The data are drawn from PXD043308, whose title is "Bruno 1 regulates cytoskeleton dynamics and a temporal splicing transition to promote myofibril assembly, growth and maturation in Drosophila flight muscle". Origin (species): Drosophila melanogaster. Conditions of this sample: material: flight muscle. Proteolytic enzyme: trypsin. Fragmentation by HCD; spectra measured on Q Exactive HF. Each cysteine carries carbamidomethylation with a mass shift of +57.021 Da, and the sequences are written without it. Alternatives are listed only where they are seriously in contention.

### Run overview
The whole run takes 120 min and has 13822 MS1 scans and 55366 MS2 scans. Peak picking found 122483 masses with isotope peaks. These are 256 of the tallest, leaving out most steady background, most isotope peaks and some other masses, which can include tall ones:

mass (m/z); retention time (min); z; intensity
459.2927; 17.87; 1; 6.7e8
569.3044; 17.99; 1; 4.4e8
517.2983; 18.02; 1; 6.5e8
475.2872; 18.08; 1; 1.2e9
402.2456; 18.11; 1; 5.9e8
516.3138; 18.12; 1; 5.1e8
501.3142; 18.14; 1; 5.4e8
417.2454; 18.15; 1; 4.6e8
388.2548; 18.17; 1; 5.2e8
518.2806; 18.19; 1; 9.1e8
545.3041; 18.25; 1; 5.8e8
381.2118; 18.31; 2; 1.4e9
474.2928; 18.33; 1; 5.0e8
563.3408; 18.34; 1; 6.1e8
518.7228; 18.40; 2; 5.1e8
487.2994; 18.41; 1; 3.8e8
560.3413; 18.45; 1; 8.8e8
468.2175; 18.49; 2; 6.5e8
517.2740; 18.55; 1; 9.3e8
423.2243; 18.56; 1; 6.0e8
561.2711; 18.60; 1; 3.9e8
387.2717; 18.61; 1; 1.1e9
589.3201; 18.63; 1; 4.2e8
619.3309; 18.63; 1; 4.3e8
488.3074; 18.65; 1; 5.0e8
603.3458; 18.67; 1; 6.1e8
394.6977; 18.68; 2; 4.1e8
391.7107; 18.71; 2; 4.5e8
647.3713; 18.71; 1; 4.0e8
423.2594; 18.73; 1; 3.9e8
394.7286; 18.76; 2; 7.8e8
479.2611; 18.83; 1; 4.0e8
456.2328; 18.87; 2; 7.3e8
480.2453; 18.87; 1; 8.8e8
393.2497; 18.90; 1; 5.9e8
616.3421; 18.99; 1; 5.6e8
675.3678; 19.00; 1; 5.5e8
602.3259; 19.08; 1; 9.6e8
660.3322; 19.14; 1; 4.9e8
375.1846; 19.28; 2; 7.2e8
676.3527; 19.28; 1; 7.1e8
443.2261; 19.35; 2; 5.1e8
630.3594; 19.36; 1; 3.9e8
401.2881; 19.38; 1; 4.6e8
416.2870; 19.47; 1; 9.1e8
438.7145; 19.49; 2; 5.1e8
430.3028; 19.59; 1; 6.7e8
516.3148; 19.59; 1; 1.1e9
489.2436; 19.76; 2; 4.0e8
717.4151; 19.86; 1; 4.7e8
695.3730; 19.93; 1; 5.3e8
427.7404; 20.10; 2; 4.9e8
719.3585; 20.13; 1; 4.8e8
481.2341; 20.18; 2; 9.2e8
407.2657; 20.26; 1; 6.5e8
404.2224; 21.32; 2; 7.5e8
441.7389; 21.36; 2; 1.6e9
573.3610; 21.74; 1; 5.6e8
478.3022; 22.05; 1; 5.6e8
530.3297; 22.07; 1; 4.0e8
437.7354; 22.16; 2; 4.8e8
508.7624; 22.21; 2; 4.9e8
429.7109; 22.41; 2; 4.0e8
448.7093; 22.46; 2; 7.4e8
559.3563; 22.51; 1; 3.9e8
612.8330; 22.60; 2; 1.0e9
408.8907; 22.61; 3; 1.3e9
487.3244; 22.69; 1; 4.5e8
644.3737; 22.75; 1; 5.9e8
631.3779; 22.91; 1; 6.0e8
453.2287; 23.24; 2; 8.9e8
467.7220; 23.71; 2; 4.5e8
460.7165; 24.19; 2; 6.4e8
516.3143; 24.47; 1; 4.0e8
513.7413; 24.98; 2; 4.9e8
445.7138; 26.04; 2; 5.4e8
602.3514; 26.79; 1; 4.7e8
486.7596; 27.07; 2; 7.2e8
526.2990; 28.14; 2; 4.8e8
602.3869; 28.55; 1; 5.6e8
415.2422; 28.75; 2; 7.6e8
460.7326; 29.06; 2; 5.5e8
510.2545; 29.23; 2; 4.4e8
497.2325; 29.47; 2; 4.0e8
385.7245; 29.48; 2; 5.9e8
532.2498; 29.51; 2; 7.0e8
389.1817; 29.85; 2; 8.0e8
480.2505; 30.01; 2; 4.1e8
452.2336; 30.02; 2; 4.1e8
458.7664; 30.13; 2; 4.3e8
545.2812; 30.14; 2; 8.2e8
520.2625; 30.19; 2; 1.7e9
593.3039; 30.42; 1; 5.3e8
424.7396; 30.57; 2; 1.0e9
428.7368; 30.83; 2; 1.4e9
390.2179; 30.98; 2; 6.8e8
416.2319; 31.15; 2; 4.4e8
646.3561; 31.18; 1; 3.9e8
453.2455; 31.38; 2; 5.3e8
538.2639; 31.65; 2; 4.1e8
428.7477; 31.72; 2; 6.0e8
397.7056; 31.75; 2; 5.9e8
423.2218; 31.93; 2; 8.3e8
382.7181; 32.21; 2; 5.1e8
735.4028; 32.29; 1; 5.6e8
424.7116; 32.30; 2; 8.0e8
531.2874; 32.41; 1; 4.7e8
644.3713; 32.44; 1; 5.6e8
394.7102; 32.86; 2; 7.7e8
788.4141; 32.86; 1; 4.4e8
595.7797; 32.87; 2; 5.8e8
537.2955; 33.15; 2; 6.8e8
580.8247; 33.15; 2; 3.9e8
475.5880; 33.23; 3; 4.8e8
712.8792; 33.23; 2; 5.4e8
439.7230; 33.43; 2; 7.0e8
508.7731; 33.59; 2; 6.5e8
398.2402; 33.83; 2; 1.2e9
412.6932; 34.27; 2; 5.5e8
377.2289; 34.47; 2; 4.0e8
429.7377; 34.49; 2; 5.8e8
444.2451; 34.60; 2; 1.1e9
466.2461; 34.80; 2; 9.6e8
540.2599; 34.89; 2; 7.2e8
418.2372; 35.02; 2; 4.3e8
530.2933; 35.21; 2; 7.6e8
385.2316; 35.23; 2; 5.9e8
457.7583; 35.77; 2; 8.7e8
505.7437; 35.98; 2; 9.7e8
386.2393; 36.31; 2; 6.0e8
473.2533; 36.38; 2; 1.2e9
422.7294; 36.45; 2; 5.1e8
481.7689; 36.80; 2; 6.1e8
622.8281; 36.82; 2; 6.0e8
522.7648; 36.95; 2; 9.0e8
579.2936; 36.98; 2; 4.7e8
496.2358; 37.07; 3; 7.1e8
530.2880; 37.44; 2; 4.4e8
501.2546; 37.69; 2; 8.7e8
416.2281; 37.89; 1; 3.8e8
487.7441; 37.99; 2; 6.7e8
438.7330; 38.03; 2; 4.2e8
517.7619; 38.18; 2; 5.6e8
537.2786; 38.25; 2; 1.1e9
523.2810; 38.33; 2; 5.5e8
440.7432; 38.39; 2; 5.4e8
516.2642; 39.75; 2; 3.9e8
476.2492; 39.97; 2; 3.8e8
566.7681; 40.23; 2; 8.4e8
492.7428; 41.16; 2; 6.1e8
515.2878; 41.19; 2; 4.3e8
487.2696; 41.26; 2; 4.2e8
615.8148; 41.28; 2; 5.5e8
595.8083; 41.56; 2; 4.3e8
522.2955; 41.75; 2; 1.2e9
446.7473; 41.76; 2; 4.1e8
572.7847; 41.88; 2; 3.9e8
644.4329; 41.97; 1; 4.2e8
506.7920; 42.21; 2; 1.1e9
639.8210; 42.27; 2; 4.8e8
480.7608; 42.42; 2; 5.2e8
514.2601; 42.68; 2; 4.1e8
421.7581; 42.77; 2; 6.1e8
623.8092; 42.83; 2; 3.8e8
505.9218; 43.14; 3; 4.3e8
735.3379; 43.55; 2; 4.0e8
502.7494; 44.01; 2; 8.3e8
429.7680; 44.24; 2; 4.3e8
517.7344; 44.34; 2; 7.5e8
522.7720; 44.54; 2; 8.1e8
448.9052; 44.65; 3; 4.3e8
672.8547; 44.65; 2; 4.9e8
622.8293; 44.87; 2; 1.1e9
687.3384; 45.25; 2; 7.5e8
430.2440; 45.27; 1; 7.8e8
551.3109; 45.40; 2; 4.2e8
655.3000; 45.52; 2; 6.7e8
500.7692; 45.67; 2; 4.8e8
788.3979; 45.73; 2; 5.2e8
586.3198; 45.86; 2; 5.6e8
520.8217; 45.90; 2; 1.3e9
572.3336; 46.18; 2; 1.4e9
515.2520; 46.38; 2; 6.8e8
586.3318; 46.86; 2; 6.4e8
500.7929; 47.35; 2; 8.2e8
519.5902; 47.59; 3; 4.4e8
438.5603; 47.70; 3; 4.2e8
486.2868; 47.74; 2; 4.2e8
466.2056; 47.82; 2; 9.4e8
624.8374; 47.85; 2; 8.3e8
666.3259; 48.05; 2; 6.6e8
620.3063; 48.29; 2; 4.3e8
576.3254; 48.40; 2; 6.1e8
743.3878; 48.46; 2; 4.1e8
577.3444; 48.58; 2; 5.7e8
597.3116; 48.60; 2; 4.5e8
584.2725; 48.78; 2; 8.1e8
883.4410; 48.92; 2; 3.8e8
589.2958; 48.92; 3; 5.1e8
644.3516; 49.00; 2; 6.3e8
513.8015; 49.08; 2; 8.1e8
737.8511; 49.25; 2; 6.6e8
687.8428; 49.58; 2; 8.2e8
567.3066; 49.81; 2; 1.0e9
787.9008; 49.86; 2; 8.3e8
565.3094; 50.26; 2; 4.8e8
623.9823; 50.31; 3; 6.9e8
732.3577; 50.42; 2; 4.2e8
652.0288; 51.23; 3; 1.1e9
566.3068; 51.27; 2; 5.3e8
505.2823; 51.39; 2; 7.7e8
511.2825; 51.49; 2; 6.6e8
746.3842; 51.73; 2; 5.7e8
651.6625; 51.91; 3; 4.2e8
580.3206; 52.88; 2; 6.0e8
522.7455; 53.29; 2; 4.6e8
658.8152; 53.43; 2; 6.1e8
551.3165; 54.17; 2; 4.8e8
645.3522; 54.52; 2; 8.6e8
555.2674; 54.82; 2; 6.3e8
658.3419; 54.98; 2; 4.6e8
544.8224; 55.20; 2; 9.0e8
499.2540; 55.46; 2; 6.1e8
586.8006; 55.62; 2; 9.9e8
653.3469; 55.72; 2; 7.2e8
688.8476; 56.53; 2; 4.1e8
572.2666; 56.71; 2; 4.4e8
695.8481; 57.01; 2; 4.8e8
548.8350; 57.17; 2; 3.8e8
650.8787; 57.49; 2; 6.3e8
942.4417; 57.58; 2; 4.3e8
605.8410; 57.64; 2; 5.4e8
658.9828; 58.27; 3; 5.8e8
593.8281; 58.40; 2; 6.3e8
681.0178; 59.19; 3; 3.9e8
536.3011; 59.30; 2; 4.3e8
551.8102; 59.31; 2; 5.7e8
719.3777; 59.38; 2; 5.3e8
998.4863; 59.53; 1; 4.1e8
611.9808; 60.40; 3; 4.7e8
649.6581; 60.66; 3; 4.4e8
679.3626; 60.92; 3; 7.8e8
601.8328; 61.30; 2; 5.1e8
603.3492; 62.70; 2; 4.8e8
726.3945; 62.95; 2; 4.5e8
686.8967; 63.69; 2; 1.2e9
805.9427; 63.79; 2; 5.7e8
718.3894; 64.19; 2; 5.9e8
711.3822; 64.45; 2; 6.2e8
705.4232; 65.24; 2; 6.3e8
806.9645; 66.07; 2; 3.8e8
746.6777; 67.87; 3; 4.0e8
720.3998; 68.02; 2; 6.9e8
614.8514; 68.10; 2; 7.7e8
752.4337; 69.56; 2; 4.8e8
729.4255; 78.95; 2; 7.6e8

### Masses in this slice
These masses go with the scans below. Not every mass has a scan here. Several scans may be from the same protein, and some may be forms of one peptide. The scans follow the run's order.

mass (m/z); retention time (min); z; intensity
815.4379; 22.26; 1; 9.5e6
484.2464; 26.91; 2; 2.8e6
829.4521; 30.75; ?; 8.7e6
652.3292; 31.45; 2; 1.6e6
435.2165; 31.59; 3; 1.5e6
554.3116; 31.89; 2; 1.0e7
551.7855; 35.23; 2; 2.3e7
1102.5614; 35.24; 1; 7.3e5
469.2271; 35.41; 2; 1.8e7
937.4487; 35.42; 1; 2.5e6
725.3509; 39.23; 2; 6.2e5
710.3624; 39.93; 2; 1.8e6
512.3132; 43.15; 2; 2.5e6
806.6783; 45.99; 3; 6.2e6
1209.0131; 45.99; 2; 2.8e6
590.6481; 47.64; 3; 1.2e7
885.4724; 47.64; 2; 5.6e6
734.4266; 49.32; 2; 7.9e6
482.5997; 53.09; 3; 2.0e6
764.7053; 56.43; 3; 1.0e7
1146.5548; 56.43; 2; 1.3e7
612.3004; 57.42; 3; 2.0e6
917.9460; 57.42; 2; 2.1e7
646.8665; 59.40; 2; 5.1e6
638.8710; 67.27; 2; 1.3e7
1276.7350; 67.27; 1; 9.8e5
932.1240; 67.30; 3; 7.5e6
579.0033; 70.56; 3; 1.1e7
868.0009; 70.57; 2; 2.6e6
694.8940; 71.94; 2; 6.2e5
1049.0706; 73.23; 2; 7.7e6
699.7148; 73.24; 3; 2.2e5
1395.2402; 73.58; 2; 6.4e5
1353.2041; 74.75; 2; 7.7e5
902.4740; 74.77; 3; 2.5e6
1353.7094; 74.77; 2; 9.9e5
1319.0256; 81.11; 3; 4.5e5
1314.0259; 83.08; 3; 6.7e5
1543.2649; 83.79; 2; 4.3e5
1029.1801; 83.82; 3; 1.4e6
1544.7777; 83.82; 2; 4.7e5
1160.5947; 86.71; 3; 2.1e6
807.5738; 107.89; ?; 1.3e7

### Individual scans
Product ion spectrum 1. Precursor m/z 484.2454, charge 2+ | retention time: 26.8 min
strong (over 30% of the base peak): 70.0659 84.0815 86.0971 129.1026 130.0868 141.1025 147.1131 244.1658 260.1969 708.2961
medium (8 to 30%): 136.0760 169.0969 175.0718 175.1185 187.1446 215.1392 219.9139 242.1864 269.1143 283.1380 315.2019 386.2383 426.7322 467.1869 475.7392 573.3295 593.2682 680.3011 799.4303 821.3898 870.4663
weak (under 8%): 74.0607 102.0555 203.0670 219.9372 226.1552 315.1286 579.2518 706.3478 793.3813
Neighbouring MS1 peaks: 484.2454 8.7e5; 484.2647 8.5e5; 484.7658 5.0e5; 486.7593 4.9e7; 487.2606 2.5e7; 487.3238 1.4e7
Hits:
  DSGRYELK | 85%
Peaks accounted for:
y1-H2O+	129.1026
y1+	147.1131
b6+	708.2961
K-NH3 immonium	84.0815
y1-NH3+	130.0868
L/I immonium	86.0971
y2+	260.1969
y7++	426.7322
Y immonium	136.0760
b7+	821.3898
a6+	680.3011
a2+	175.0718
precursor-NH3++	475.7392
y2-H2O+	242.1864
a7+	793.3813
b5+	579.2518
E immonium	102.0555
b2+	203.0670

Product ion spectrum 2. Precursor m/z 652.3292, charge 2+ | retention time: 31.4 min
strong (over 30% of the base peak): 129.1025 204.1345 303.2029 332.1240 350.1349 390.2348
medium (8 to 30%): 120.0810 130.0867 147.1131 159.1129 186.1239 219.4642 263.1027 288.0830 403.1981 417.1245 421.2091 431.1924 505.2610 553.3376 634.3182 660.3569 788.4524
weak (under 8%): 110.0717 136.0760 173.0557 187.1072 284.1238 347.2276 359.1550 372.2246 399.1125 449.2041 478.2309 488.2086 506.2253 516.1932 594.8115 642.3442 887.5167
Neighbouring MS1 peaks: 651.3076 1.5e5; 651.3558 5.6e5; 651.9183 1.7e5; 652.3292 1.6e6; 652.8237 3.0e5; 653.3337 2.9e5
Hits:
  DGDEVKPSESIK | 90%
Peaks accounted for:
y1-H2O+	129.1025
y6+	660.3569
y1+	147.1131
y7+	788.4524
y1-NH3+	130.0867
b4+	417.1245
b3+	288.0830
y11++	594.8115
y8+	887.5167
b5+	516.1932
y6-H2O+	642.3442
y3+	347.2276
b2+	173.0557
b4-H2O+	399.1125

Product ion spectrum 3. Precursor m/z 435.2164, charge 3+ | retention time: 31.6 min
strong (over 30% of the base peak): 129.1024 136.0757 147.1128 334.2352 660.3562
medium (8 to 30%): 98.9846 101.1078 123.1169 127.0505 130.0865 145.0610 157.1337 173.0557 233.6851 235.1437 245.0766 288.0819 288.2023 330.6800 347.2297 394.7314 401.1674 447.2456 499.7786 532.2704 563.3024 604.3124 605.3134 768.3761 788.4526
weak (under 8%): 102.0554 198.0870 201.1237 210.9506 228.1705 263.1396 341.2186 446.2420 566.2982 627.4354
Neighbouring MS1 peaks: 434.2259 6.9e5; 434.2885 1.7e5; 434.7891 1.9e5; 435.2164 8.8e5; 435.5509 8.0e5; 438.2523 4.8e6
The same neutral mass as scan 2, at another charge and at about the same time. The peaks in common include scan 2's b2+, b3+, y1+, y3+, y6+ and y7+.
Hits:
  DGDEVKPSESIK | 99%
Peaks accounted for:
y1-H2O+	129.1024
y6+	660.3562
y1+	147.1128
b2+	173.0557
a2+	145.0610
y1-NH3+	130.0865
y9-H2O++	499.7786
y6++	330.6800
y7+	788.4526
y7++	394.7314
K immonium	101.1078
y5+	563.3024
y3+	347.2297
b3+	288.0819
internal GDEV	401.1674
y10++	566.2982
E immonium	102.0554

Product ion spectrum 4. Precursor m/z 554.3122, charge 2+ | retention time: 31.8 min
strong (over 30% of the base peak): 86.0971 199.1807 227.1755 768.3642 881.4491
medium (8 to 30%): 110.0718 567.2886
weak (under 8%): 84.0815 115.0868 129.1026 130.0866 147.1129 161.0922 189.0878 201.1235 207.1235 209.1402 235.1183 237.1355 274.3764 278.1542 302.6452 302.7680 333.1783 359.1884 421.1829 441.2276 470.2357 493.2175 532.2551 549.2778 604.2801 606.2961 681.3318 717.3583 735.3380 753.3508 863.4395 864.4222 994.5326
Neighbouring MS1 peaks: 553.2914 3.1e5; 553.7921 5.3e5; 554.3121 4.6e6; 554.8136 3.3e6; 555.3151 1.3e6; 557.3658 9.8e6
Hits:
  LIISNPHGEK | 99%
Peaks accounted for:
L/I immonium	86.0971
a2+	199.1807
y8+	881.4491
b2+	227.1755
y7+	768.3642
y5+	567.2886
H immonium	110.0718
y3+	333.1783
y5-H2O+	549.2778
y1+	147.1129
y6+	681.3318
y4+	470.2357
internal IS	201.1235
y1-H2O+	129.1026
internal PHGE	421.1829
y8++	441.2276
y9+	994.5326
K-NH3 immonium	84.0815
y1-NH3+	130.0866
y8-H2O+	863.4395
internal PH-CO	207.1235
internal PH	235.1183
y8-NH3+	864.4222

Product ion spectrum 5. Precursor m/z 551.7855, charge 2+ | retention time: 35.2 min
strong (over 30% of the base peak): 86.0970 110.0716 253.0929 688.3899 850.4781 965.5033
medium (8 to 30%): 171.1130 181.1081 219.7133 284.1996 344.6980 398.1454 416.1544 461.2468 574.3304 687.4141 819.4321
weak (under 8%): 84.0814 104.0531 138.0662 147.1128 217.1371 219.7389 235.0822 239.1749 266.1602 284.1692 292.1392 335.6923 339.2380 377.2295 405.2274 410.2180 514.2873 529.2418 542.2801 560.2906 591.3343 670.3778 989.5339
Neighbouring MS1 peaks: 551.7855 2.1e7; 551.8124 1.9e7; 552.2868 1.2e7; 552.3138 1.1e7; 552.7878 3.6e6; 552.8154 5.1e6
Hits:
  HDYRPVSTK | 99%
Peaks accounted for:
H immonium	110.0716
b2+	253.0929
y7+	850.4781
y8+	965.5033
y6+	687.4141
b3-H2O+	398.1454
b3+	416.1544
y5++	266.1602
b2-H2O+	235.0822
y1+	147.1128
K-NH3 immonium	84.0814
y5-NH3+	514.2873

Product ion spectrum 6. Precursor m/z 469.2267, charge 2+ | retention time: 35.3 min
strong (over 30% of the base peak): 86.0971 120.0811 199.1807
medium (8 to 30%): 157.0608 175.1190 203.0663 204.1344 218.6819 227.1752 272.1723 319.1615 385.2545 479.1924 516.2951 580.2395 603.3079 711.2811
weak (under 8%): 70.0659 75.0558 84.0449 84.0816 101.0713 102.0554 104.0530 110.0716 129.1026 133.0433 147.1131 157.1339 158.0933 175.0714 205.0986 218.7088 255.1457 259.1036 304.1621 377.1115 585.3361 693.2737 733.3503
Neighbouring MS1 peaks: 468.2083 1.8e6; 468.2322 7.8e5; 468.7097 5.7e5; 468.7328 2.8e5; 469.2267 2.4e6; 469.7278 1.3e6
Hits:
  LLMTCDGK | 99%
Peaks accounted for:
L/I immonium	86.0971
a2+	199.1807
y6+	711.2811
y5+	580.2395
b2+	227.1752
y4+	479.1924
y2+	204.1344
y3+	319.1615
y1-H2O+	129.1026
M immonium	104.0530
K-NH3 immonium	84.0816
C(cam) immonium	133.0433
y1+	147.1131
internal TCD	377.1115
y6-H2O+	693.2737

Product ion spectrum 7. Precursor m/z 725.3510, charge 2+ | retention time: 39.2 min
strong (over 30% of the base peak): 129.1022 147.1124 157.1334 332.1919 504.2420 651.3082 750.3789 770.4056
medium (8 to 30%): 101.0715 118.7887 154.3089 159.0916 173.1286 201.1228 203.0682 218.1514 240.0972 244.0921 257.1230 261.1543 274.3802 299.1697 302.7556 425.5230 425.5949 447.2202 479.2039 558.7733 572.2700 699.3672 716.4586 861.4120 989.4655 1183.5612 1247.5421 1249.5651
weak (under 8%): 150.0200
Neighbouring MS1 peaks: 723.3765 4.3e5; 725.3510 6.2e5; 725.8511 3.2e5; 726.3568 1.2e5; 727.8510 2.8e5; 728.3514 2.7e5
Hits:
  ISDQQQVFGN[Deamidated]NAK | 95%
Peaks accounted for:
y6+	651.3082
y5+	504.2420
y1-H2O+	129.1022
y7+	750.3789
y1+	147.1124
y3+	332.1919
y8-NH3+	861.4120
b5+	572.2700
internal QQ	257.1230
internal DQ	244.0921
b2+	201.1228
Q immonium	101.0715
y4+	447.2202
y9-NH3+	989.4655
y11+	1249.5651
a2+	173.1286
internal SD	203.0682
y2+	218.1514

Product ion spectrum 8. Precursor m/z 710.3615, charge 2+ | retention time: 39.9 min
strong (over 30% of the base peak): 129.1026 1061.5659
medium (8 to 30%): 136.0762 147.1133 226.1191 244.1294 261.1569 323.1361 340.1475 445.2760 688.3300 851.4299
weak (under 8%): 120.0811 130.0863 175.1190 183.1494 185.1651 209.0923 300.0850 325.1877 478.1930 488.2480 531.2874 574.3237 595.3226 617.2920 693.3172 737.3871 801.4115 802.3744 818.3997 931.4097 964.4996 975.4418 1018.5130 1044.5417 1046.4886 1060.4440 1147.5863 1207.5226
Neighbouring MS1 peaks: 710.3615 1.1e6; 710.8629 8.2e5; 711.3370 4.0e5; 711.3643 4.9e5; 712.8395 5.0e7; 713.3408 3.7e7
Hits:
  DDKPINYEAINK | 99%
Peaks accounted for:
y1-H2O+	129.1026
y9+	1061.5659
y2+	261.1569
y7+	851.4299
internal PINYEA	688.3300
y2-NH3+	244.1294
y1+	147.1133
Y immonium	136.0762
y4+	445.2760
internal PIN	325.1877
y1-NH3+	130.0863
y9++	531.2874
internal NYEA	478.1930
internal PINYE	617.2920
y9-NH3+	1044.5417
y6+	737.3871
b8+	975.4418
y8+	964.4996
y5+	574.3237
b9+	1046.4886

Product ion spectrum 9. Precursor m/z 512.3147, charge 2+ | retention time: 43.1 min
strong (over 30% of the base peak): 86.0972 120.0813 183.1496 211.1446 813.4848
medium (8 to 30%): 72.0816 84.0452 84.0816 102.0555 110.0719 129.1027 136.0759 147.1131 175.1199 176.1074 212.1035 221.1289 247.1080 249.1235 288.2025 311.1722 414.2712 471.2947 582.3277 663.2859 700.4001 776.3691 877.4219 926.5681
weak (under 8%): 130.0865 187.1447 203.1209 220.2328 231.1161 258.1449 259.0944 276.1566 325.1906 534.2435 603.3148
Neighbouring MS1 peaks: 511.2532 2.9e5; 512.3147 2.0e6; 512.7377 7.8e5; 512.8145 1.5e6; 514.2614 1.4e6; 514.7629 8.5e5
Hits:
  PILTQGPGLK | 99%
Peaks accounted for:
a2+	183.1496
L/I immonium	86.0972
y8+	813.4848
b2+	211.1446
y7+	700.4001
internal GPG	212.1035
y5+	471.2947
y1-H2O+	129.1027
y1+	147.1131
y4+	414.2712
K-NH3 immonium	84.0816
y9+	926.5681
Q-NH3 immonium	84.0452
y6-NH3+	582.3277
y1-NH3+	130.0865

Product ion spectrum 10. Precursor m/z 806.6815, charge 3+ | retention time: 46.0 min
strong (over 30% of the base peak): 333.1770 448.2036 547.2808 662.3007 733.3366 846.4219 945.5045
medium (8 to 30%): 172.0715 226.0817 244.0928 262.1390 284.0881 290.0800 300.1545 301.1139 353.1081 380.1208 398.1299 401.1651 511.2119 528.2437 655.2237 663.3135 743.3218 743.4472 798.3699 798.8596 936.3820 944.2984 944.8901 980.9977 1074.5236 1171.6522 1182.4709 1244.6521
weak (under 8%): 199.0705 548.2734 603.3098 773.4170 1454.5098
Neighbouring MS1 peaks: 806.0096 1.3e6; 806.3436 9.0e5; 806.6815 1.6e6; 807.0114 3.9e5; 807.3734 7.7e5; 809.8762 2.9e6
Hits:
  GNENLCNHENCEVIADVDADK selected as M+2 | 99%
Peaks accounted for:
y8+	846.4219
y7+	733.3366
y6+	662.3007
y5+	547.2808
y3+	333.1770
y9+	945.5045
y4+	448.2036
b2+	172.0715
y2+	262.1390
b3-NH3+	284.0881
y14-H2O++	798.8596
internal ADVD	401.1651
b4-NH3+	398.1299
y16++	944.8901
internal NE	244.0928
b5-NH3+	511.2119
y10+	1074.5236
b3+	301.1139
b10+	1182.4709
internal NE-H2O	226.0817
b5+	528.2437
internal IAD	300.1545
internal CE	290.0800
y16-NH3++	936.3820
b12-NH3+	1454.5098

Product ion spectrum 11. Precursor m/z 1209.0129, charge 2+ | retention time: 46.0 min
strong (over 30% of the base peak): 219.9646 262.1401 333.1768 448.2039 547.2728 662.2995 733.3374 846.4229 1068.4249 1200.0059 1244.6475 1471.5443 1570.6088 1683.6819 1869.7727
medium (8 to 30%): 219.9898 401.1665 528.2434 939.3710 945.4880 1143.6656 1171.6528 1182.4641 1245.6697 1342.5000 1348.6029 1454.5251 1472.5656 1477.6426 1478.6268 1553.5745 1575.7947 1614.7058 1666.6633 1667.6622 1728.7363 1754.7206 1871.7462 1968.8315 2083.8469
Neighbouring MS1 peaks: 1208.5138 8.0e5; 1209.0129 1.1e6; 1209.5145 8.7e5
Hits:
  GNENLCNHENCEVIADVDADK selected as M+1 | 99%
Peaks accounted for:
y7+	733.3374
y5+	547.2728
y4+	448.2039
y3+	333.1768
y6+	662.2995
y8+	846.4229
b13+	1570.6088
b14+	1683.6819
y2+	262.1401
precursor-NH3++	1200.0059
b16+	1869.7727
b12+	1471.5443
b9+	1068.4249
y13+	1477.6426
b15+	1754.7206
y12+	1348.6029
b8+	939.3710
b10+	1182.4641
b13-NH3+	1553.5745
y14+	1614.7058
y16-NH3+	1871.7462
internal ADVD	401.1665
b17+	1968.8315
b14-NH3+ 13C	1667.6622
b5+	528.2434
y9+	945.4880
b12-NH3+	1454.5251
y15+	1728.7363
b14-NH3+	1666.6633
b18+	2083.8469
b11+	1342.5000

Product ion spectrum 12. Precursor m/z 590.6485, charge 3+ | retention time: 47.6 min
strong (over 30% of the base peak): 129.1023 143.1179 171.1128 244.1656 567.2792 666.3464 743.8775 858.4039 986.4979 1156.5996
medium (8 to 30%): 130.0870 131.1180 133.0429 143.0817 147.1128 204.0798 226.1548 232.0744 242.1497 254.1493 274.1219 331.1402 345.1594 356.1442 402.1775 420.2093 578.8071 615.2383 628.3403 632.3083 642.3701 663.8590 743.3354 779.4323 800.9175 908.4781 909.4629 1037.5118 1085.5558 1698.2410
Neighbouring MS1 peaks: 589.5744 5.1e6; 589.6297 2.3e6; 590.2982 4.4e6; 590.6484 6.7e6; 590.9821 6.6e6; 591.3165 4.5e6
Hits:
  VALCAVAVKPEEMQPK | 99%
Peaks accounted for:
y7+	858.4039
a2+	143.1179
y1-H2O+	129.1023
y2+	244.1656
b2+	171.1128
y8+	986.4979
y10+	1156.5996
y13++	743.8775
internal ALC	345.1594
y12++	663.8590
internal CA	232.0744
internal LC	274.1219
internal AVA	242.1497
y6-H2O+	743.3354
y10++	578.8071
y11++	628.3403
y1+	147.1128
internal PEE	356.1442
C(cam) immonium	133.0429
internal CA-CO	204.0798
y2-H2O+	226.1548
y5+	632.3083
y1-NH3+	130.0870

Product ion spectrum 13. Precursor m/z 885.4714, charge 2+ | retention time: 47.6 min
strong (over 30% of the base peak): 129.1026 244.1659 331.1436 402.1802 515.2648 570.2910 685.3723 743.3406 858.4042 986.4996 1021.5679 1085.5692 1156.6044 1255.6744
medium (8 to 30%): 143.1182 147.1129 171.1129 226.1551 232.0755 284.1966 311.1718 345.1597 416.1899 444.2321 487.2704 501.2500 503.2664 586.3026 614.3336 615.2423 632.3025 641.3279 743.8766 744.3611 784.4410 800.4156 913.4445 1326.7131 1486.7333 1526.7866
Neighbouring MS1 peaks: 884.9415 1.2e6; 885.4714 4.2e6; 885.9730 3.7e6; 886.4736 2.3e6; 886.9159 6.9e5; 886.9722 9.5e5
The same neutral mass as scan 12, in a different charge state and at about the same time. Recurring here: that scan's b2+, y1+, y2+, y5+, y7+, y8+, y10+ and y13++.
Hits:
  VALCAVAVKPEEMQPK | 99%
Peaks accounted for:
y2+	244.1659
y7+	858.4042
y10+	1156.6044
y8+	986.4996
b5+	515.2648
y9+	1085.5692
y11+	1255.6744
y10-NH3++	570.2910
internal CAVA	402.1802
y6-H2O+	743.3406
b7+	685.3723
internal CAV	331.1436
y1-H2O+	129.1026
y12+	1326.7131
internal PEEMQ	615.2423
b2+	171.1129
b6+	614.3336
internal ALC	345.1597
y2-H2O+	226.1551
b3+	284.1966
y1+	147.1129
a5+	487.2704
y13++	743.8766
y14++	800.4156
b14+	1526.7866
y13+	1486.7333
y4+	503.2664
y5+	632.3025
a2+	143.1182
b8+	784.4410
b4+	444.2321
internal CA	232.0755

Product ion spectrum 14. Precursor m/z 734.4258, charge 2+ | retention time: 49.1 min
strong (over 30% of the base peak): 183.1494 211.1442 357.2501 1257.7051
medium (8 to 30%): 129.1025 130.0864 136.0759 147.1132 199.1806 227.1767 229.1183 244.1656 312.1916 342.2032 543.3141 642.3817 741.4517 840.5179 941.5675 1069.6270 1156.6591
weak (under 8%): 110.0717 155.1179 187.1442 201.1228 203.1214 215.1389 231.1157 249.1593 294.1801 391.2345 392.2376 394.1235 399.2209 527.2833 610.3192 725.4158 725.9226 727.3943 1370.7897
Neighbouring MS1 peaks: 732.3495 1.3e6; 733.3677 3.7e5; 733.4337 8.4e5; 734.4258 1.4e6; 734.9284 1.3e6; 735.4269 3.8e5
Hits:
  PITSQTVVVGEPLK | 99%
Peaks accounted for:
a2+	183.1494
y12+	1257.7051
b2+	211.1442
y3+	357.2501
y5+	543.3141
y9+	941.5675
y11+	1156.6591
y7+	741.4517
b3+	312.1916
y6+	642.3817
y1+	147.1132
y8+	840.5179
y1-H2O+	129.1025
y10+	1069.6270
y1-NH3+	130.0864
internal IT	215.1389
b4+	399.2209
b6-H2O+	610.3192
internal TV	201.1228
b3-H2O+	294.1801
b5+	527.2833
internal IT-CO	187.1442
precursor-H2O++ 13C	725.9226
precursor-H2O++	725.4158
b7+	727.3943
y13+	1370.7897

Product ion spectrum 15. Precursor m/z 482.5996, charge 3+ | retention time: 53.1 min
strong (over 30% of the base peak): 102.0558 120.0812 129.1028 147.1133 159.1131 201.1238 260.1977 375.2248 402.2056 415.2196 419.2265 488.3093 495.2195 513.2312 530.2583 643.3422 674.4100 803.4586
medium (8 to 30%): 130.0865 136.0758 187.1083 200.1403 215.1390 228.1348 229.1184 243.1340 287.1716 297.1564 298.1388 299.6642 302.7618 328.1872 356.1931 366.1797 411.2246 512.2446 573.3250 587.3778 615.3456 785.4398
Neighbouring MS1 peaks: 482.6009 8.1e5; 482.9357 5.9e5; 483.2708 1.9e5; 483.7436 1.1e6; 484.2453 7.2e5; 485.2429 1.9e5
Hits:
  KGTDQIESVLDIK | 99%
Peaks accounted for:
y2+	260.1977
b5+	530.2583
y6+	674.4100
y4+	488.3093
y1+	147.1133
y1-H2O+	129.1028
internal SVLD	415.2196
internal LD-CO	201.1238
y7+	803.4586
b6+	643.3422
b5-NH3+	513.2312
E immonium	102.0558
internal SV-CO	159.1131
y3+	375.2248
internal SV	187.1083
b5-H2O+	512.2446
y7-H2O+	785.4398
y1-NH3+	130.0865
internal IE-CO	215.1390
internal VLD	328.1872
internal LD	229.1184
b3+	287.1716
y5+	587.3778
a6+	615.3456
internal IE	243.1340

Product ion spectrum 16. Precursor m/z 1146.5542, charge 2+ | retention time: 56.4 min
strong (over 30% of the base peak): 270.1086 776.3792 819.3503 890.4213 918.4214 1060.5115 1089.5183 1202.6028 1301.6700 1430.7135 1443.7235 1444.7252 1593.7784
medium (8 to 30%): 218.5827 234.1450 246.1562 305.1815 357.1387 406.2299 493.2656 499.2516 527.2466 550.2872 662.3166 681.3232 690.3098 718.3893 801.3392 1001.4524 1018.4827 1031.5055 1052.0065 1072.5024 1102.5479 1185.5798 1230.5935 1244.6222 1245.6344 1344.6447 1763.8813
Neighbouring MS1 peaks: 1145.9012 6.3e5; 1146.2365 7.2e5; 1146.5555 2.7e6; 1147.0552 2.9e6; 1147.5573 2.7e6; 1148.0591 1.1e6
Hits:
  TAPGDSGLYEVIAQNPEGSTASK | 99%
Peaks accounted for:
y11+	1089.5183
y8+	776.3792
y12+	1202.6028
y9+	890.4213
y21++	1060.5115
internal PGD	270.1086
y15+	1593.7784
y14+	1430.7135
y13+	1301.6700
y6+	550.2872
y10+	1018.4827
internal PGDSGL	527.2466
y10-NH3+	1001.4524
internal PGDS	357.1387
b11-H2O+	1072.5024
y2+	234.1450
b8-H2O+	681.3232
y21-NH3++	1052.0065
b12-H2O+	1185.5798
y17+	1763.8813
y5+	493.2656
y4+	406.2299
y3+	305.1815

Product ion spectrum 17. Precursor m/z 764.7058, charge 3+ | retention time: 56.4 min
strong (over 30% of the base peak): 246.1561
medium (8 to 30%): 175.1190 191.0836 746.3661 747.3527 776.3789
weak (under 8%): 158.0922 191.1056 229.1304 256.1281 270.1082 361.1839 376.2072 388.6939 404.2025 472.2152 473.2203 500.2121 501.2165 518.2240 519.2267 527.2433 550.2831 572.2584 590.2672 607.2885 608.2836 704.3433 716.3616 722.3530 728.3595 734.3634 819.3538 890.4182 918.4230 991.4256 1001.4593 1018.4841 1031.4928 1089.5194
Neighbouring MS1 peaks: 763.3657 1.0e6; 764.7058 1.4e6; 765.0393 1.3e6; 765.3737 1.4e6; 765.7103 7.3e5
The same neutral mass as scan 16, in a different charge state and at about the same time. Shared peaks include scan 16's y6+, y8+, y9+, y10+ and y11+.
Hits:
  TAPGDSGLYEVIAQNPEGSTASK | 90%
Peaks accounted for:
y8+	776.3789
y9+	890.4182
y11+	1089.5194
y6+	550.2831
y8++	388.6939
y10+	1018.4841
b10+	991.4256
y10-NH3+	1001.4593

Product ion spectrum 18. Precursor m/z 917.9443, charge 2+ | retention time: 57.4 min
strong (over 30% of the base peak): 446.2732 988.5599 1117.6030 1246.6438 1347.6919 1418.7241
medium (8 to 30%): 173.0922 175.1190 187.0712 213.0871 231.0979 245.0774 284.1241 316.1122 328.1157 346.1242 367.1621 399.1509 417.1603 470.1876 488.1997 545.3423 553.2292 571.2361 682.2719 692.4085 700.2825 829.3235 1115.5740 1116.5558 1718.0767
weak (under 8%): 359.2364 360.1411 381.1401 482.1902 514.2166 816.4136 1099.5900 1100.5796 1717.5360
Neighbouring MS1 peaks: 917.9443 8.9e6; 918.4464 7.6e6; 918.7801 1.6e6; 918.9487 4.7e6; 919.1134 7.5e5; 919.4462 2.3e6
Hits:
  ADETATEEAPQFVSALR | 98%
Peaks accounted for:
y9+	988.5599
y12+	1347.6919
y10+	1117.6030
y11+	1246.6438
y4+	446.2732
y13+	1418.7241
b4-H2O+	399.1509
b2+	187.0712
y1+	175.1190
b3+	316.1122
b4+	417.1603
internal ET-H2O	213.0871
b5-H2O+	470.1876
internal DET-H2O	328.1157
internal ET	231.0979
y5+	545.3423
y6+	692.4085
b6-H2O+	571.2361
internal DE	245.0774
b5+	488.1997
b8-H2O+	829.3235
internal TA	173.0922
internal DET	346.1242
b7-H2O+	700.2825
y3+	359.2364
y10-H2O+	1099.5900
internal TEE	360.1411
y10-NH3+	1100.5796

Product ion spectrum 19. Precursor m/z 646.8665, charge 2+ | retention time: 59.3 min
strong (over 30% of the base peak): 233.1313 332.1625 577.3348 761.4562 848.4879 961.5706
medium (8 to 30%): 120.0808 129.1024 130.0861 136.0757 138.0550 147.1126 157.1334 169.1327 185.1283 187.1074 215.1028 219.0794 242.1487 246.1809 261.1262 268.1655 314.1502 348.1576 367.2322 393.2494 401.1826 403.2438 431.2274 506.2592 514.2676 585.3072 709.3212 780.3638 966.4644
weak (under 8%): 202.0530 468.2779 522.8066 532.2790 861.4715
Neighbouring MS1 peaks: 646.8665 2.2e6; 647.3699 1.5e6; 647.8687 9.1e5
Hits:
  LAM[Oxidation]LSLAPSFVK | 99%
Peaks accounted for:
y5+	577.3348
y8+	848.4879
b3+	332.1625
y9+	961.5706
internal M[Oxidation]L-CO	233.1313
y7+	761.4562
b2+	185.1283
internal AM[Oxidation]	219.0794
a2+	157.1334
internal M[Oxidation]L	261.1262
y1+	147.1126
internal PSFV	431.2274
b3-H2O+	314.1502
y1-H2O+	129.1024
F immonium	120.0808
b3-CH4SO+	268.1655
y2+	246.1809
y1-NH3+	130.0861
y3+	393.2494
b5-H2O+	514.2676
internal M[Oxidation]LS	348.1576
b5-CH4SO+	468.2779
b5+	532.2790

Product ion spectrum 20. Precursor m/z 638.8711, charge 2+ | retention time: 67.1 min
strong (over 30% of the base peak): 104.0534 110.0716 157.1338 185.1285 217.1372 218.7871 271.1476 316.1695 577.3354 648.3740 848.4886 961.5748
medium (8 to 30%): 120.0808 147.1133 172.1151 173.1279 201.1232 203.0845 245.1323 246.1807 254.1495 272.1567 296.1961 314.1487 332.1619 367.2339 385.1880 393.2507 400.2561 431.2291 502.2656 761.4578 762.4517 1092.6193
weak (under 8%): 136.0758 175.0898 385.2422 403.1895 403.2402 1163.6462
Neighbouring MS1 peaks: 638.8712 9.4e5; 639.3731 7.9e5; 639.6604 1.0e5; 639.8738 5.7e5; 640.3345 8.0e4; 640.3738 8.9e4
Against scan 19, this peptide measures about 15.99 Da lighter. Recurring here: that scan's b2+, y1+, y2+, y3+, y5+, y7+, y8+ and y9+. Shifted by that mass: that scan's b3+ to 316.1695.
Hits:
  LAMLSLAPSFVK | 99%
Peaks accounted for:
y8+	848.4886
y5+	577.3354
b2+	185.1285
M immonium	104.0534
y6+	648.3740
a2+	157.1338
internal ML-CO	217.1372
y9+	961.5748
b3+	316.1695
y7+	761.4578
internal MLS	332.1619
internal PSFV	431.2291
y10+	1092.6193
internal ML	245.1323
y3+	393.2507
y1+	147.1133
internal LS	201.1232
F immonium	120.0808
internal LS-CO	173.1279
internal AM	203.0845
y2+	246.1807
y11+	1163.6462
internal LSLA	385.2422
internal AM-CO	175.0898

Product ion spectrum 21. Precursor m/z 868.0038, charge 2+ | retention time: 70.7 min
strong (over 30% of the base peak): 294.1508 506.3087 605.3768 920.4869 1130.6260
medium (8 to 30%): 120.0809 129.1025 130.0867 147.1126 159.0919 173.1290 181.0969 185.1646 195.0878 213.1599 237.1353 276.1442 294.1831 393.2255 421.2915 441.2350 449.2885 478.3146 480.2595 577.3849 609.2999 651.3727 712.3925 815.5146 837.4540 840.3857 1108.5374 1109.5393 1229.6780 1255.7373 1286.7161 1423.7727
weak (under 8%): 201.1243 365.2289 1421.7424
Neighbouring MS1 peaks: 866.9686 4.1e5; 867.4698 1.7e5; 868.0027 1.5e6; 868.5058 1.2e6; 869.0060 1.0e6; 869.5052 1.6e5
Hits:
  VLVHGVPLPTIEWFK | 99%
Peaks accounted for:
y9+	1130.6260
b5+	506.3087
b6+	605.3768
y7+	920.4869
W immonium	159.0919
y11+	1286.7161
internal HG	195.0878
b2+	213.1599
y2+	294.1831
a6+	577.3849
y4+	609.2999
y3+	480.2595
internal VHGV	393.2255
a2+	185.1646
b12+	1255.7373
y12+	1423.7727
b4+	449.2885
y1+	147.1126
b8+	815.5146
y1-H2O+	129.1025
y12++	712.3925
a4+	421.2915
internal VH	237.1353
internal PTIE	441.2350
F immonium	120.0809
internal PLPTIE	651.3727
a5+	478.3146
y1-NH3+	130.0867

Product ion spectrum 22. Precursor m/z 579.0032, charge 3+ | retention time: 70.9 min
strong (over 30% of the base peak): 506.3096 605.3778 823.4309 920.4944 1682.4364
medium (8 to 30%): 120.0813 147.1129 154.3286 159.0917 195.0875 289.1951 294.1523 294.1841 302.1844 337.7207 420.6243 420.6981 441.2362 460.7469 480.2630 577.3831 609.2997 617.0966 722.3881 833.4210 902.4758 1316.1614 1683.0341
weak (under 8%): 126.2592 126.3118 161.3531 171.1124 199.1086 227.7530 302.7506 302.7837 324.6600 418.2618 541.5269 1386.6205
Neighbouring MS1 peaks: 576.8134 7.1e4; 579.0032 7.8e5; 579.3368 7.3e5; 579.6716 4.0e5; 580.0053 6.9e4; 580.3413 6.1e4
The same neutral mass as scan 21, in a different charge state and at about the same time. The peaks in common include scan 21's b5+, b6+, y1+, y2+, y3+, y4+ and y7+.
Hits:
  VLVHGVPLPTIEWFK | 99%
Peaks accounted for:
b6+	605.3778
y7+	920.4944
b5+	506.3096
y6+	823.4309
y7++	460.7469
y3+	480.2630
y5+	722.3881
y4+	609.2997
y7-H2O+	902.4758
W immonium	159.0917
F immonium	120.0813
y1+	147.1129
a6+	577.3831
y2+	294.1841
internal PTIE	441.2362
internal HG	195.0875
internal PT-CO	171.1124
internal PT	199.1086

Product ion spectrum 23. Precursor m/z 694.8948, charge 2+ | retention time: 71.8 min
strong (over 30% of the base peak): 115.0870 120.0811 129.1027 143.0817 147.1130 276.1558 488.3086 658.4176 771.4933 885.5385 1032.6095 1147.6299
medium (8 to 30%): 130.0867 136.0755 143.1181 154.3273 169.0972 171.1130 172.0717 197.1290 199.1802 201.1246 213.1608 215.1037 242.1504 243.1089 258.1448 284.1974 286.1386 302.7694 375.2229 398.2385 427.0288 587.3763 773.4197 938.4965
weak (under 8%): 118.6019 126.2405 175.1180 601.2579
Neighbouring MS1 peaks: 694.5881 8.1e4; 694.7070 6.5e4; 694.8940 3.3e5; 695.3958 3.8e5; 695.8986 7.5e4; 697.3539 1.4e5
Hits:
  AAVDFNLAVLVEK | 99%
Peaks accounted for:
F immonium	120.0811
b2+	143.0817
y10+	1147.6299
y4+	488.3086
y6+	658.4176
a2+	115.0870
y1-H2O+	129.1027
y1+	147.1130
y8+	885.5385
y2+	276.1558
y7+	771.4933
y9+	1032.6095
internal AV-CO	143.1181
y5+	587.3763
y3+	375.2229
y2-H2O+	258.1448
y1-NH3+	130.0867
internal AV	171.1130
internal VL	213.1608
internal LAV	284.1974
internal VD	215.1037
internal NLAV	398.2385
b3+	242.1504
internal AVD	286.1386
b6-NH3+	601.2579

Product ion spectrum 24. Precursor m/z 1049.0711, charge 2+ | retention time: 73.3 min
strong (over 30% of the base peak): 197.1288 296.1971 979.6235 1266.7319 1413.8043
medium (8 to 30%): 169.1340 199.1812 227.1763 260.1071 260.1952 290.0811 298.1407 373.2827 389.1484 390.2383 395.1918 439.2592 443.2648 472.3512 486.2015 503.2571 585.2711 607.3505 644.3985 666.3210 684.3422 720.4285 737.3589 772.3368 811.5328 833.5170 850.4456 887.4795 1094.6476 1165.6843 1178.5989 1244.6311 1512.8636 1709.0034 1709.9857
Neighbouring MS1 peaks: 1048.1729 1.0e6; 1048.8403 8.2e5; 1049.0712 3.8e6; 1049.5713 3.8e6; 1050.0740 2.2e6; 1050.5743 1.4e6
Hits:
  VCEPVVFTADPAPEIVLLK | 99%
Peaks accounted for:
y9+	979.6235
y13+	1413.8043
internal PVV	296.1971
y12+	1266.7319
internal PV	197.1288
b2+	260.1071
y7+	811.5328
b3+	389.1484
y11+	1165.6843
b5+	585.2711
y10+	1094.6476
internal PV-CO	169.1340
y14+	1512.8636
b6+	684.3422
internal CE	290.0811
internal APE	298.1407
y16+	1709.0034
internal PAPEIV	607.3505
b4+	486.2015
internal LL	227.1763
internal PAPE	395.1918
y4+	472.3512
b6-H2O+	666.3210
internal PVVF	443.2648
y3+	373.2827
internal LL-CO	199.1812
y2+	260.1952
internal PEIV	439.2592

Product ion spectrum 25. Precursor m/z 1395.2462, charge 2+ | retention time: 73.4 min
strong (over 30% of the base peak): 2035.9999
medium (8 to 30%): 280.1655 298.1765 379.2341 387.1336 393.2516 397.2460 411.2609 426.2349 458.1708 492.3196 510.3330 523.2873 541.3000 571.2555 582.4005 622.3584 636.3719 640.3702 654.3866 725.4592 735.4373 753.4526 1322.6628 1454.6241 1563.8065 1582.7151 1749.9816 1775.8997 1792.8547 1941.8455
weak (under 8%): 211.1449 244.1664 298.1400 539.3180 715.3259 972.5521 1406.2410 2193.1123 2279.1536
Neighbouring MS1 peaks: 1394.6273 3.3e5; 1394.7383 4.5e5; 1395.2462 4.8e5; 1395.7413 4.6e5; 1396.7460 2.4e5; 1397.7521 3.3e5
Hits:
  IPVTVSGVPYPDLEWYFQDKPIPK selected as M+1 | 90%
Peaks accounted for:
y16+	2035.9999
y14+	1775.8997
internal PVT-H2O	280.1655
b8+	753.4526
a8+	725.4592
b7+	654.3866
b4-H2O+	393.2516
internal PVT	298.1765
internal PVTV	397.2460
b7-H2O+	636.3719
y5+	582.4005
b5-H2O+	492.3196
internal PVTVSG	541.3000
y12+	1563.8065
b4+	411.2609
b5+	510.3330
b8-H2O+	735.4373
y2+	244.1664
y8+	972.5521
b2+	211.1449
y19+	2279.1536

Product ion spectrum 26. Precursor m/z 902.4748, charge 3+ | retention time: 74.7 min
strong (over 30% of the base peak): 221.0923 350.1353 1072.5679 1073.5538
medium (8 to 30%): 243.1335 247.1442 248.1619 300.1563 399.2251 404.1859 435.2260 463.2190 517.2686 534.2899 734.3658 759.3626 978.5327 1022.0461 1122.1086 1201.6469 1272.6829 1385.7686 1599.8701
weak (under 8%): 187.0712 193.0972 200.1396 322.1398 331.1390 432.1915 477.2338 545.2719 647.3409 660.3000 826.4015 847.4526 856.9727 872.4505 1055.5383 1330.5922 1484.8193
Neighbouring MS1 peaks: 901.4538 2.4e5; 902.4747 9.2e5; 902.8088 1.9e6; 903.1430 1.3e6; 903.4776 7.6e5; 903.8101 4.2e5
Hits:
  YGELVTSGWIDVLAKPEISGLNDTK | 99%
Peaks accounted for:
y10+	1073.5538
b3+	350.1353
b2+	221.0923
y20++	1072.5679
b4+	463.2190
y12+	1272.6829
internal GEL	300.1563
y11+	1201.6469
y13+	1385.7686
y2+	248.1619
y15+	1599.8701
y21++	1122.1086
internal EL	243.1335
y19++	1022.0461
a4+	435.2260
y7+	734.3658
internal GELV	399.2251
y18++	978.5327
y4+	477.2338
internal TSGW	432.1915
y10-H2O+	1055.5383
y6+	647.3409
a3+	322.1398
internal GE	187.0712
a2+	193.0972
y14+	1484.8193
y8+	847.4526
internal SGW	331.1390
internal AK	200.1396
y16++	856.9727

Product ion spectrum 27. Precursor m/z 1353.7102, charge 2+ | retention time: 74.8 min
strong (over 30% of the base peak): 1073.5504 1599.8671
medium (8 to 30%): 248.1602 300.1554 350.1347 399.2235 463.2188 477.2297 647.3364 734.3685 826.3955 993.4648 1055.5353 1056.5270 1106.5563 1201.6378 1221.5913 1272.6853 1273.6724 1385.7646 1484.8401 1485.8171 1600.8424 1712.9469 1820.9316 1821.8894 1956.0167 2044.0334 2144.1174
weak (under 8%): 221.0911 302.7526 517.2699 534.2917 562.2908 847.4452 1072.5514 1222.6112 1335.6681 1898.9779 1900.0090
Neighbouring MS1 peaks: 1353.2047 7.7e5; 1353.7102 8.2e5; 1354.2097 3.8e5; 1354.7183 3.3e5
Hits:
  YGELVTSGWIDVLAKPEISGLNDTK selected as M+1 | 99%
Peaks accounted for:
y10+	1073.5504
y15+	1599.8671
b3+	350.1347
y11+	1201.6378
y12+	1272.6853
y13+	1385.7646
y16+	1712.9469
b4+	463.2188
y7+	734.3685
y20+	2144.1174
y14+	1484.8401
b11+	1221.5913
y6+	647.3364
y2+	248.1602
y4+	477.2297
y18+	1956.0167
y10-NH3+	1056.5270
internal GELV	399.2235
b10+	1106.5563
b9+	993.4648
internal GEL	300.1554
y10-H2O+	1055.5353
b5+	562.2908
y20++	1072.5514
b2+	221.0911
a5+	534.2917
y8+	847.4452

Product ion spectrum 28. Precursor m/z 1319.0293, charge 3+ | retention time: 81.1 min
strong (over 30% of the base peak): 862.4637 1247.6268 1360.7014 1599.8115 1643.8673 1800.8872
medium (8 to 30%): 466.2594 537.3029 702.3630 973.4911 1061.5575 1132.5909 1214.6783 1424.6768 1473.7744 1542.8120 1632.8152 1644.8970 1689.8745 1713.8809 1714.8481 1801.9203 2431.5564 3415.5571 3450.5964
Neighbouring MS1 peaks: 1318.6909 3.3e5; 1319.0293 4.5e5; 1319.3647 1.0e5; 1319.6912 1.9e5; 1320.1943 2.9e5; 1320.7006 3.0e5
Hits:
  DGM[Oxidation]LLRPSPEINFINSPNGQIGLIIDAAQPLDAGVYK selected as M+2 | 70%
  DGM[Oxidation]LLRPSPEINFINSPN[Deamidated]GQIGLIIDAAQPLDAGVYK selected as M+1 | 15%
The extra dalton could be deamidation or an isotope peak.
Peaks accounted for under the best match:
y8+	862.4637
y13+	1360.7014
b14+	1599.8115
b16+	1800.8872
y12+	1247.6268
y11+	1132.5909
y5+	537.3029
y14+	1473.7744
b15+	1713.8809
b6+	702.3630
y10+	1061.5575
y4+	466.2594
y9-NH3+	973.4911

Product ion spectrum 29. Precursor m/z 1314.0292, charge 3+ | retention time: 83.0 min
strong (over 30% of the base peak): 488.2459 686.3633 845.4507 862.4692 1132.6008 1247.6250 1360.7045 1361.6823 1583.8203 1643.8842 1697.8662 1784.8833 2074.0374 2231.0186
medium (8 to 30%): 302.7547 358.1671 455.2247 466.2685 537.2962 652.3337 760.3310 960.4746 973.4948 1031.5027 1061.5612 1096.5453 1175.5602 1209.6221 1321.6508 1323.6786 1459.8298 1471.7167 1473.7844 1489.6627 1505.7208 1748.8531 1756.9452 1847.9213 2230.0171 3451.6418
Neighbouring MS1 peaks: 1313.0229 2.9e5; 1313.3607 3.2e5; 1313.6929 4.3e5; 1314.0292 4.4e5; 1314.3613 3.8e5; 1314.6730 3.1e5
Hits:
  DGMLLRPSPEINFINSPNGQIGLIIDAAQPLDAGVYK selected as M+3 | 75%
  DGMLLRPSPEINFINSPN[Deamidated]GQIGLIIDAAQPLDAGVYK selected as M+2 | 15%
The extra dalton could be deamidation or an isotope peak.
Peaks accounted for under the best match:
y8+	862.4692
y13+	1360.7045
y16+	1643.8842
b6+	686.3633
y12+	1247.6250
b14+	1583.8203
y8-NH3+	845.4507
b16+	1784.8833
b15+	1697.8662
y11+	1132.6008
b11+	1209.6221
y9-NH3+	973.4948
y14+	1473.7844
b12+	1323.6786
y10+	1061.5612
y4+	466.2685
b10+	1096.5453
y5+	537.2962
y6+	652.3337

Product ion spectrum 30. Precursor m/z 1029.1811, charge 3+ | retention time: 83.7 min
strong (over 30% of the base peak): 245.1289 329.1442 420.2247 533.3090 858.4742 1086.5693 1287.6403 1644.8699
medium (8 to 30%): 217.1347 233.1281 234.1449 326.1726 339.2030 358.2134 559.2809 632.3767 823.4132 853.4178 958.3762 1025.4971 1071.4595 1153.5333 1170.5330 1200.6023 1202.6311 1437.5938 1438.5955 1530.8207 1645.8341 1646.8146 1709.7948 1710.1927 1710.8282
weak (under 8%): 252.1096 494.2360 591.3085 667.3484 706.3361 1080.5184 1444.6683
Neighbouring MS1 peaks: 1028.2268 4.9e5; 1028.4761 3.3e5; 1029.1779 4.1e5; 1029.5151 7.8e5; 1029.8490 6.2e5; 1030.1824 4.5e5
Hits:
  DVNADEGQELVLSAPFISNPMPEVIWSK | 90%
Peaks accounted for:
y9+	1086.5693
y7+	858.4742
y11+	1287.6403
y3+	420.2247
internal PF	245.1289
b3+	329.1442
y4+	533.3090
internal PF-CO	217.1347
b10+	1071.4595
b9+	958.3762
internal PEV	326.1726
y10+	1200.6023
y2+	234.1449
internal PFI	358.2134
b11+	1170.5330
y5+	632.3767
internal PMPEVI	667.3484

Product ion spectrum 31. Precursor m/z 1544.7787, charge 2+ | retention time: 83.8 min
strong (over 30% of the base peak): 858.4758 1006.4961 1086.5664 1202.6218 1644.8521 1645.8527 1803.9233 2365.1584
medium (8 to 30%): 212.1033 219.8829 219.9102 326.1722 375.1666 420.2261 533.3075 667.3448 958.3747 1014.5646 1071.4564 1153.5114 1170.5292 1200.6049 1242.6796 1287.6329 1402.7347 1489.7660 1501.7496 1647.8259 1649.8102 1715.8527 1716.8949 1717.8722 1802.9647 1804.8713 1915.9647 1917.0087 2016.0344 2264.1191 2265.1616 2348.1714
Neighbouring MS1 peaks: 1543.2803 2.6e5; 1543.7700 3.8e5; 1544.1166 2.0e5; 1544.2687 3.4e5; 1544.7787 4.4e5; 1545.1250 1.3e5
Hits:
  DVNADEGQELVLSAPFISNPMPEVIWSK selected as M+3 | 90%
Peaks accounted for:
y14+ 13C	1645.8527
y7+	858.4758
y14+	1644.8521
y9+	1086.5664
y3+	420.2261
b10+	1071.4564
b9+	958.3747
y11+	1287.6329
y4+	533.3075
internal PEV	326.1722
y10+	1200.6049
y15+	1715.8527
y17+	1915.9647
b11-NH3+	1153.5114
internal PMPEVI	667.3448
b11+	1170.5292

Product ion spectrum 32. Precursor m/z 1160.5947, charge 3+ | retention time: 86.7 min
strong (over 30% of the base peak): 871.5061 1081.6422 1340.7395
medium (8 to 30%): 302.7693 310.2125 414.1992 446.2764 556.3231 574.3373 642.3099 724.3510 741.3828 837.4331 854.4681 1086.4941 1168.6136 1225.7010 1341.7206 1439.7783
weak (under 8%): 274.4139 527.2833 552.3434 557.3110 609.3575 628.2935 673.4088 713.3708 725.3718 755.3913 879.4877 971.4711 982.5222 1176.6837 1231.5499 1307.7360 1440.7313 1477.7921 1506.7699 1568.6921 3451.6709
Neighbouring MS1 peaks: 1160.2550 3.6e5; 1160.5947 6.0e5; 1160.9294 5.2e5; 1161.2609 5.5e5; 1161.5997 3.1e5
Hits:
  LDNALDVLQGEPLVLECCVDGSPLPTVQWLK selected as M+1 | 99%
Peaks accounted for:
y9+	1081.6422
y7+	871.5061
y11+	1225.7010
y4+	574.3373
b7-NH3+	724.3510
b7+	741.3828
y3+	446.2764
b4+	414.1992
b8-NH3+	837.4331
y4-H2O+	556.3231
b6+	642.3099
y13+	1439.7783
internal PLV	310.2125
b8+	854.4681
y5+	673.4088
internal PLVLE	552.3434
b5+	527.2833
y4-NH3+	557.3110
b9+	982.5222
b14+	1477.7921

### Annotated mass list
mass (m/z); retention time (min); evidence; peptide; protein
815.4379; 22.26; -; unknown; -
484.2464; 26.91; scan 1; DSGRYELK; Obsc
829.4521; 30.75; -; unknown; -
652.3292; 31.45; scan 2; DGDEVKPSESIK; Obsc
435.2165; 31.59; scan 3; DGDEVKPSESIK; Obsc
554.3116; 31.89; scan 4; LIISNPHGEK; Obsc
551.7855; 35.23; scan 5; HDYRPVSTK; Obsc
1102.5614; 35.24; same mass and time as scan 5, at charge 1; HDYRPVSTK; Obsc
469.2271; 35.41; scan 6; LLMTCDGK; Obsc
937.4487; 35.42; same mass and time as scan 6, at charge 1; LLMTCDGK; Obsc
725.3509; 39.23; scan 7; ISDQQQVFGN[Deamidated]NAK; Obsc
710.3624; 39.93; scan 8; DDKPINYEAINK; Obsc
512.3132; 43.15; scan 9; PILTQGPGLK; Obsc
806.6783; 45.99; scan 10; GNENLCNHENCEVIADVDADK selected as M+2; Obsc
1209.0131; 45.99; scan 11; GNENLCNHENCEVIADVDADK selected as M+1; Obsc
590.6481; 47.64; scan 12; VALCAVAVKPEEMQPK; Obsc
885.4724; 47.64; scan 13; VALCAVAVKPEEMQPK; Obsc
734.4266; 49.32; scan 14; PITSQTVVVGEPLK; Obsc
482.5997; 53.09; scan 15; KGTDQIESVLDIK; Obsc
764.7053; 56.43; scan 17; TAPGDSGLYEVIAQNPEGSTASK; Obsc
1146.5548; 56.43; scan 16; TAPGDSGLYEVIAQNPEGSTASK; Obsc
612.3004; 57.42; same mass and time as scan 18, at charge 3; ADETATEEAPQFVSALR; Obsc
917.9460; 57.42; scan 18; ADETATEEAPQFVSALR; Obsc
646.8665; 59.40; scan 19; LAM[Oxidation]LSLAPSFVK; Obsc
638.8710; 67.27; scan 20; LAMLSLAPSFVK; Obsc
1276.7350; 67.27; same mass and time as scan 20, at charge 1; LAMLSLAPSFVK; Obsc
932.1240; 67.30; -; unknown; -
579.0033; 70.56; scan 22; VLVHGVPLPTIEWFK; Obsc
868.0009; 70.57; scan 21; VLVHGVPLPTIEWFK; Obsc
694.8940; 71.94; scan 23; AAVDFNLAVLVEK; Obsc
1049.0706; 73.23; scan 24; VCEPVVFTADPAPEIVLLK; Obsc
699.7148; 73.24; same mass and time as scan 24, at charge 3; VCEPVVFTADPAPEIVLLK; Obsc
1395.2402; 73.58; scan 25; IPVTVSGVPYPDLEWYFQDKPIPK selected as M+1; Obsc
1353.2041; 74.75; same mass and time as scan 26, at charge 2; YGELVTSGWIDVLAKPEISGLNDTK; Obsc
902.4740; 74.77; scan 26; YGELVTSGWIDVLAKPEISGLNDTK; Obsc
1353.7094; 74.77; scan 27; YGELVTSGWIDVLAKPEISGLNDTK selected as M+1; Obsc
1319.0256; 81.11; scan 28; DGM[Oxidation]LLRPSPEINFINSPNGQIGLIIDAAQPLDAGVYK selected as M+2 (uncertain); Obsc
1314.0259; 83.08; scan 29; DGMLLRPSPEINFINSPNGQIGLIIDAAQPLDAGVYK selected as M+3 (uncertain); Obsc
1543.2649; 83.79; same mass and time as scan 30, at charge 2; DVNADEGQELVLSAPFISNPMPEVIWSK; Obsc
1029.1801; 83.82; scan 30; DVNADEGQELVLSAPFISNPMPEVIWSK; Obsc
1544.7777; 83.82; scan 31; DVNADEGQELVLSAPFISNPMPEVIWSK selected as M+3; Obsc
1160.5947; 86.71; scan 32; LDNALDVLQGEPLVLECCVDGSPLPTVQWLK selected as M+1; Obsc
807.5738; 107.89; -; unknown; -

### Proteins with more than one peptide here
- Scans 1, 2, 3, 4, 5, 6, 7, 8, 9, 10, 11, 12, 13, 14, 15, 16, 17, 18, 19, 20, 21, 22, 23, 24, 25, 26, 27, 28, 29, 30, 31 and 32: 23 peptides of Protein Obscurin (Obsc, A8DYP0). These scans cover residues 1914-1923, 1933-1951, 1991-1998, 2003-2027, 2053-2073, 2100-2112, 2125-2160, 2174-2186, 2213-2224, 2226-2268, 2294-2319, 2323-2336, 2354-2390, 2479-2501, 2510-2554, 2565-2572 and 2621-2657 of its 4218 residues.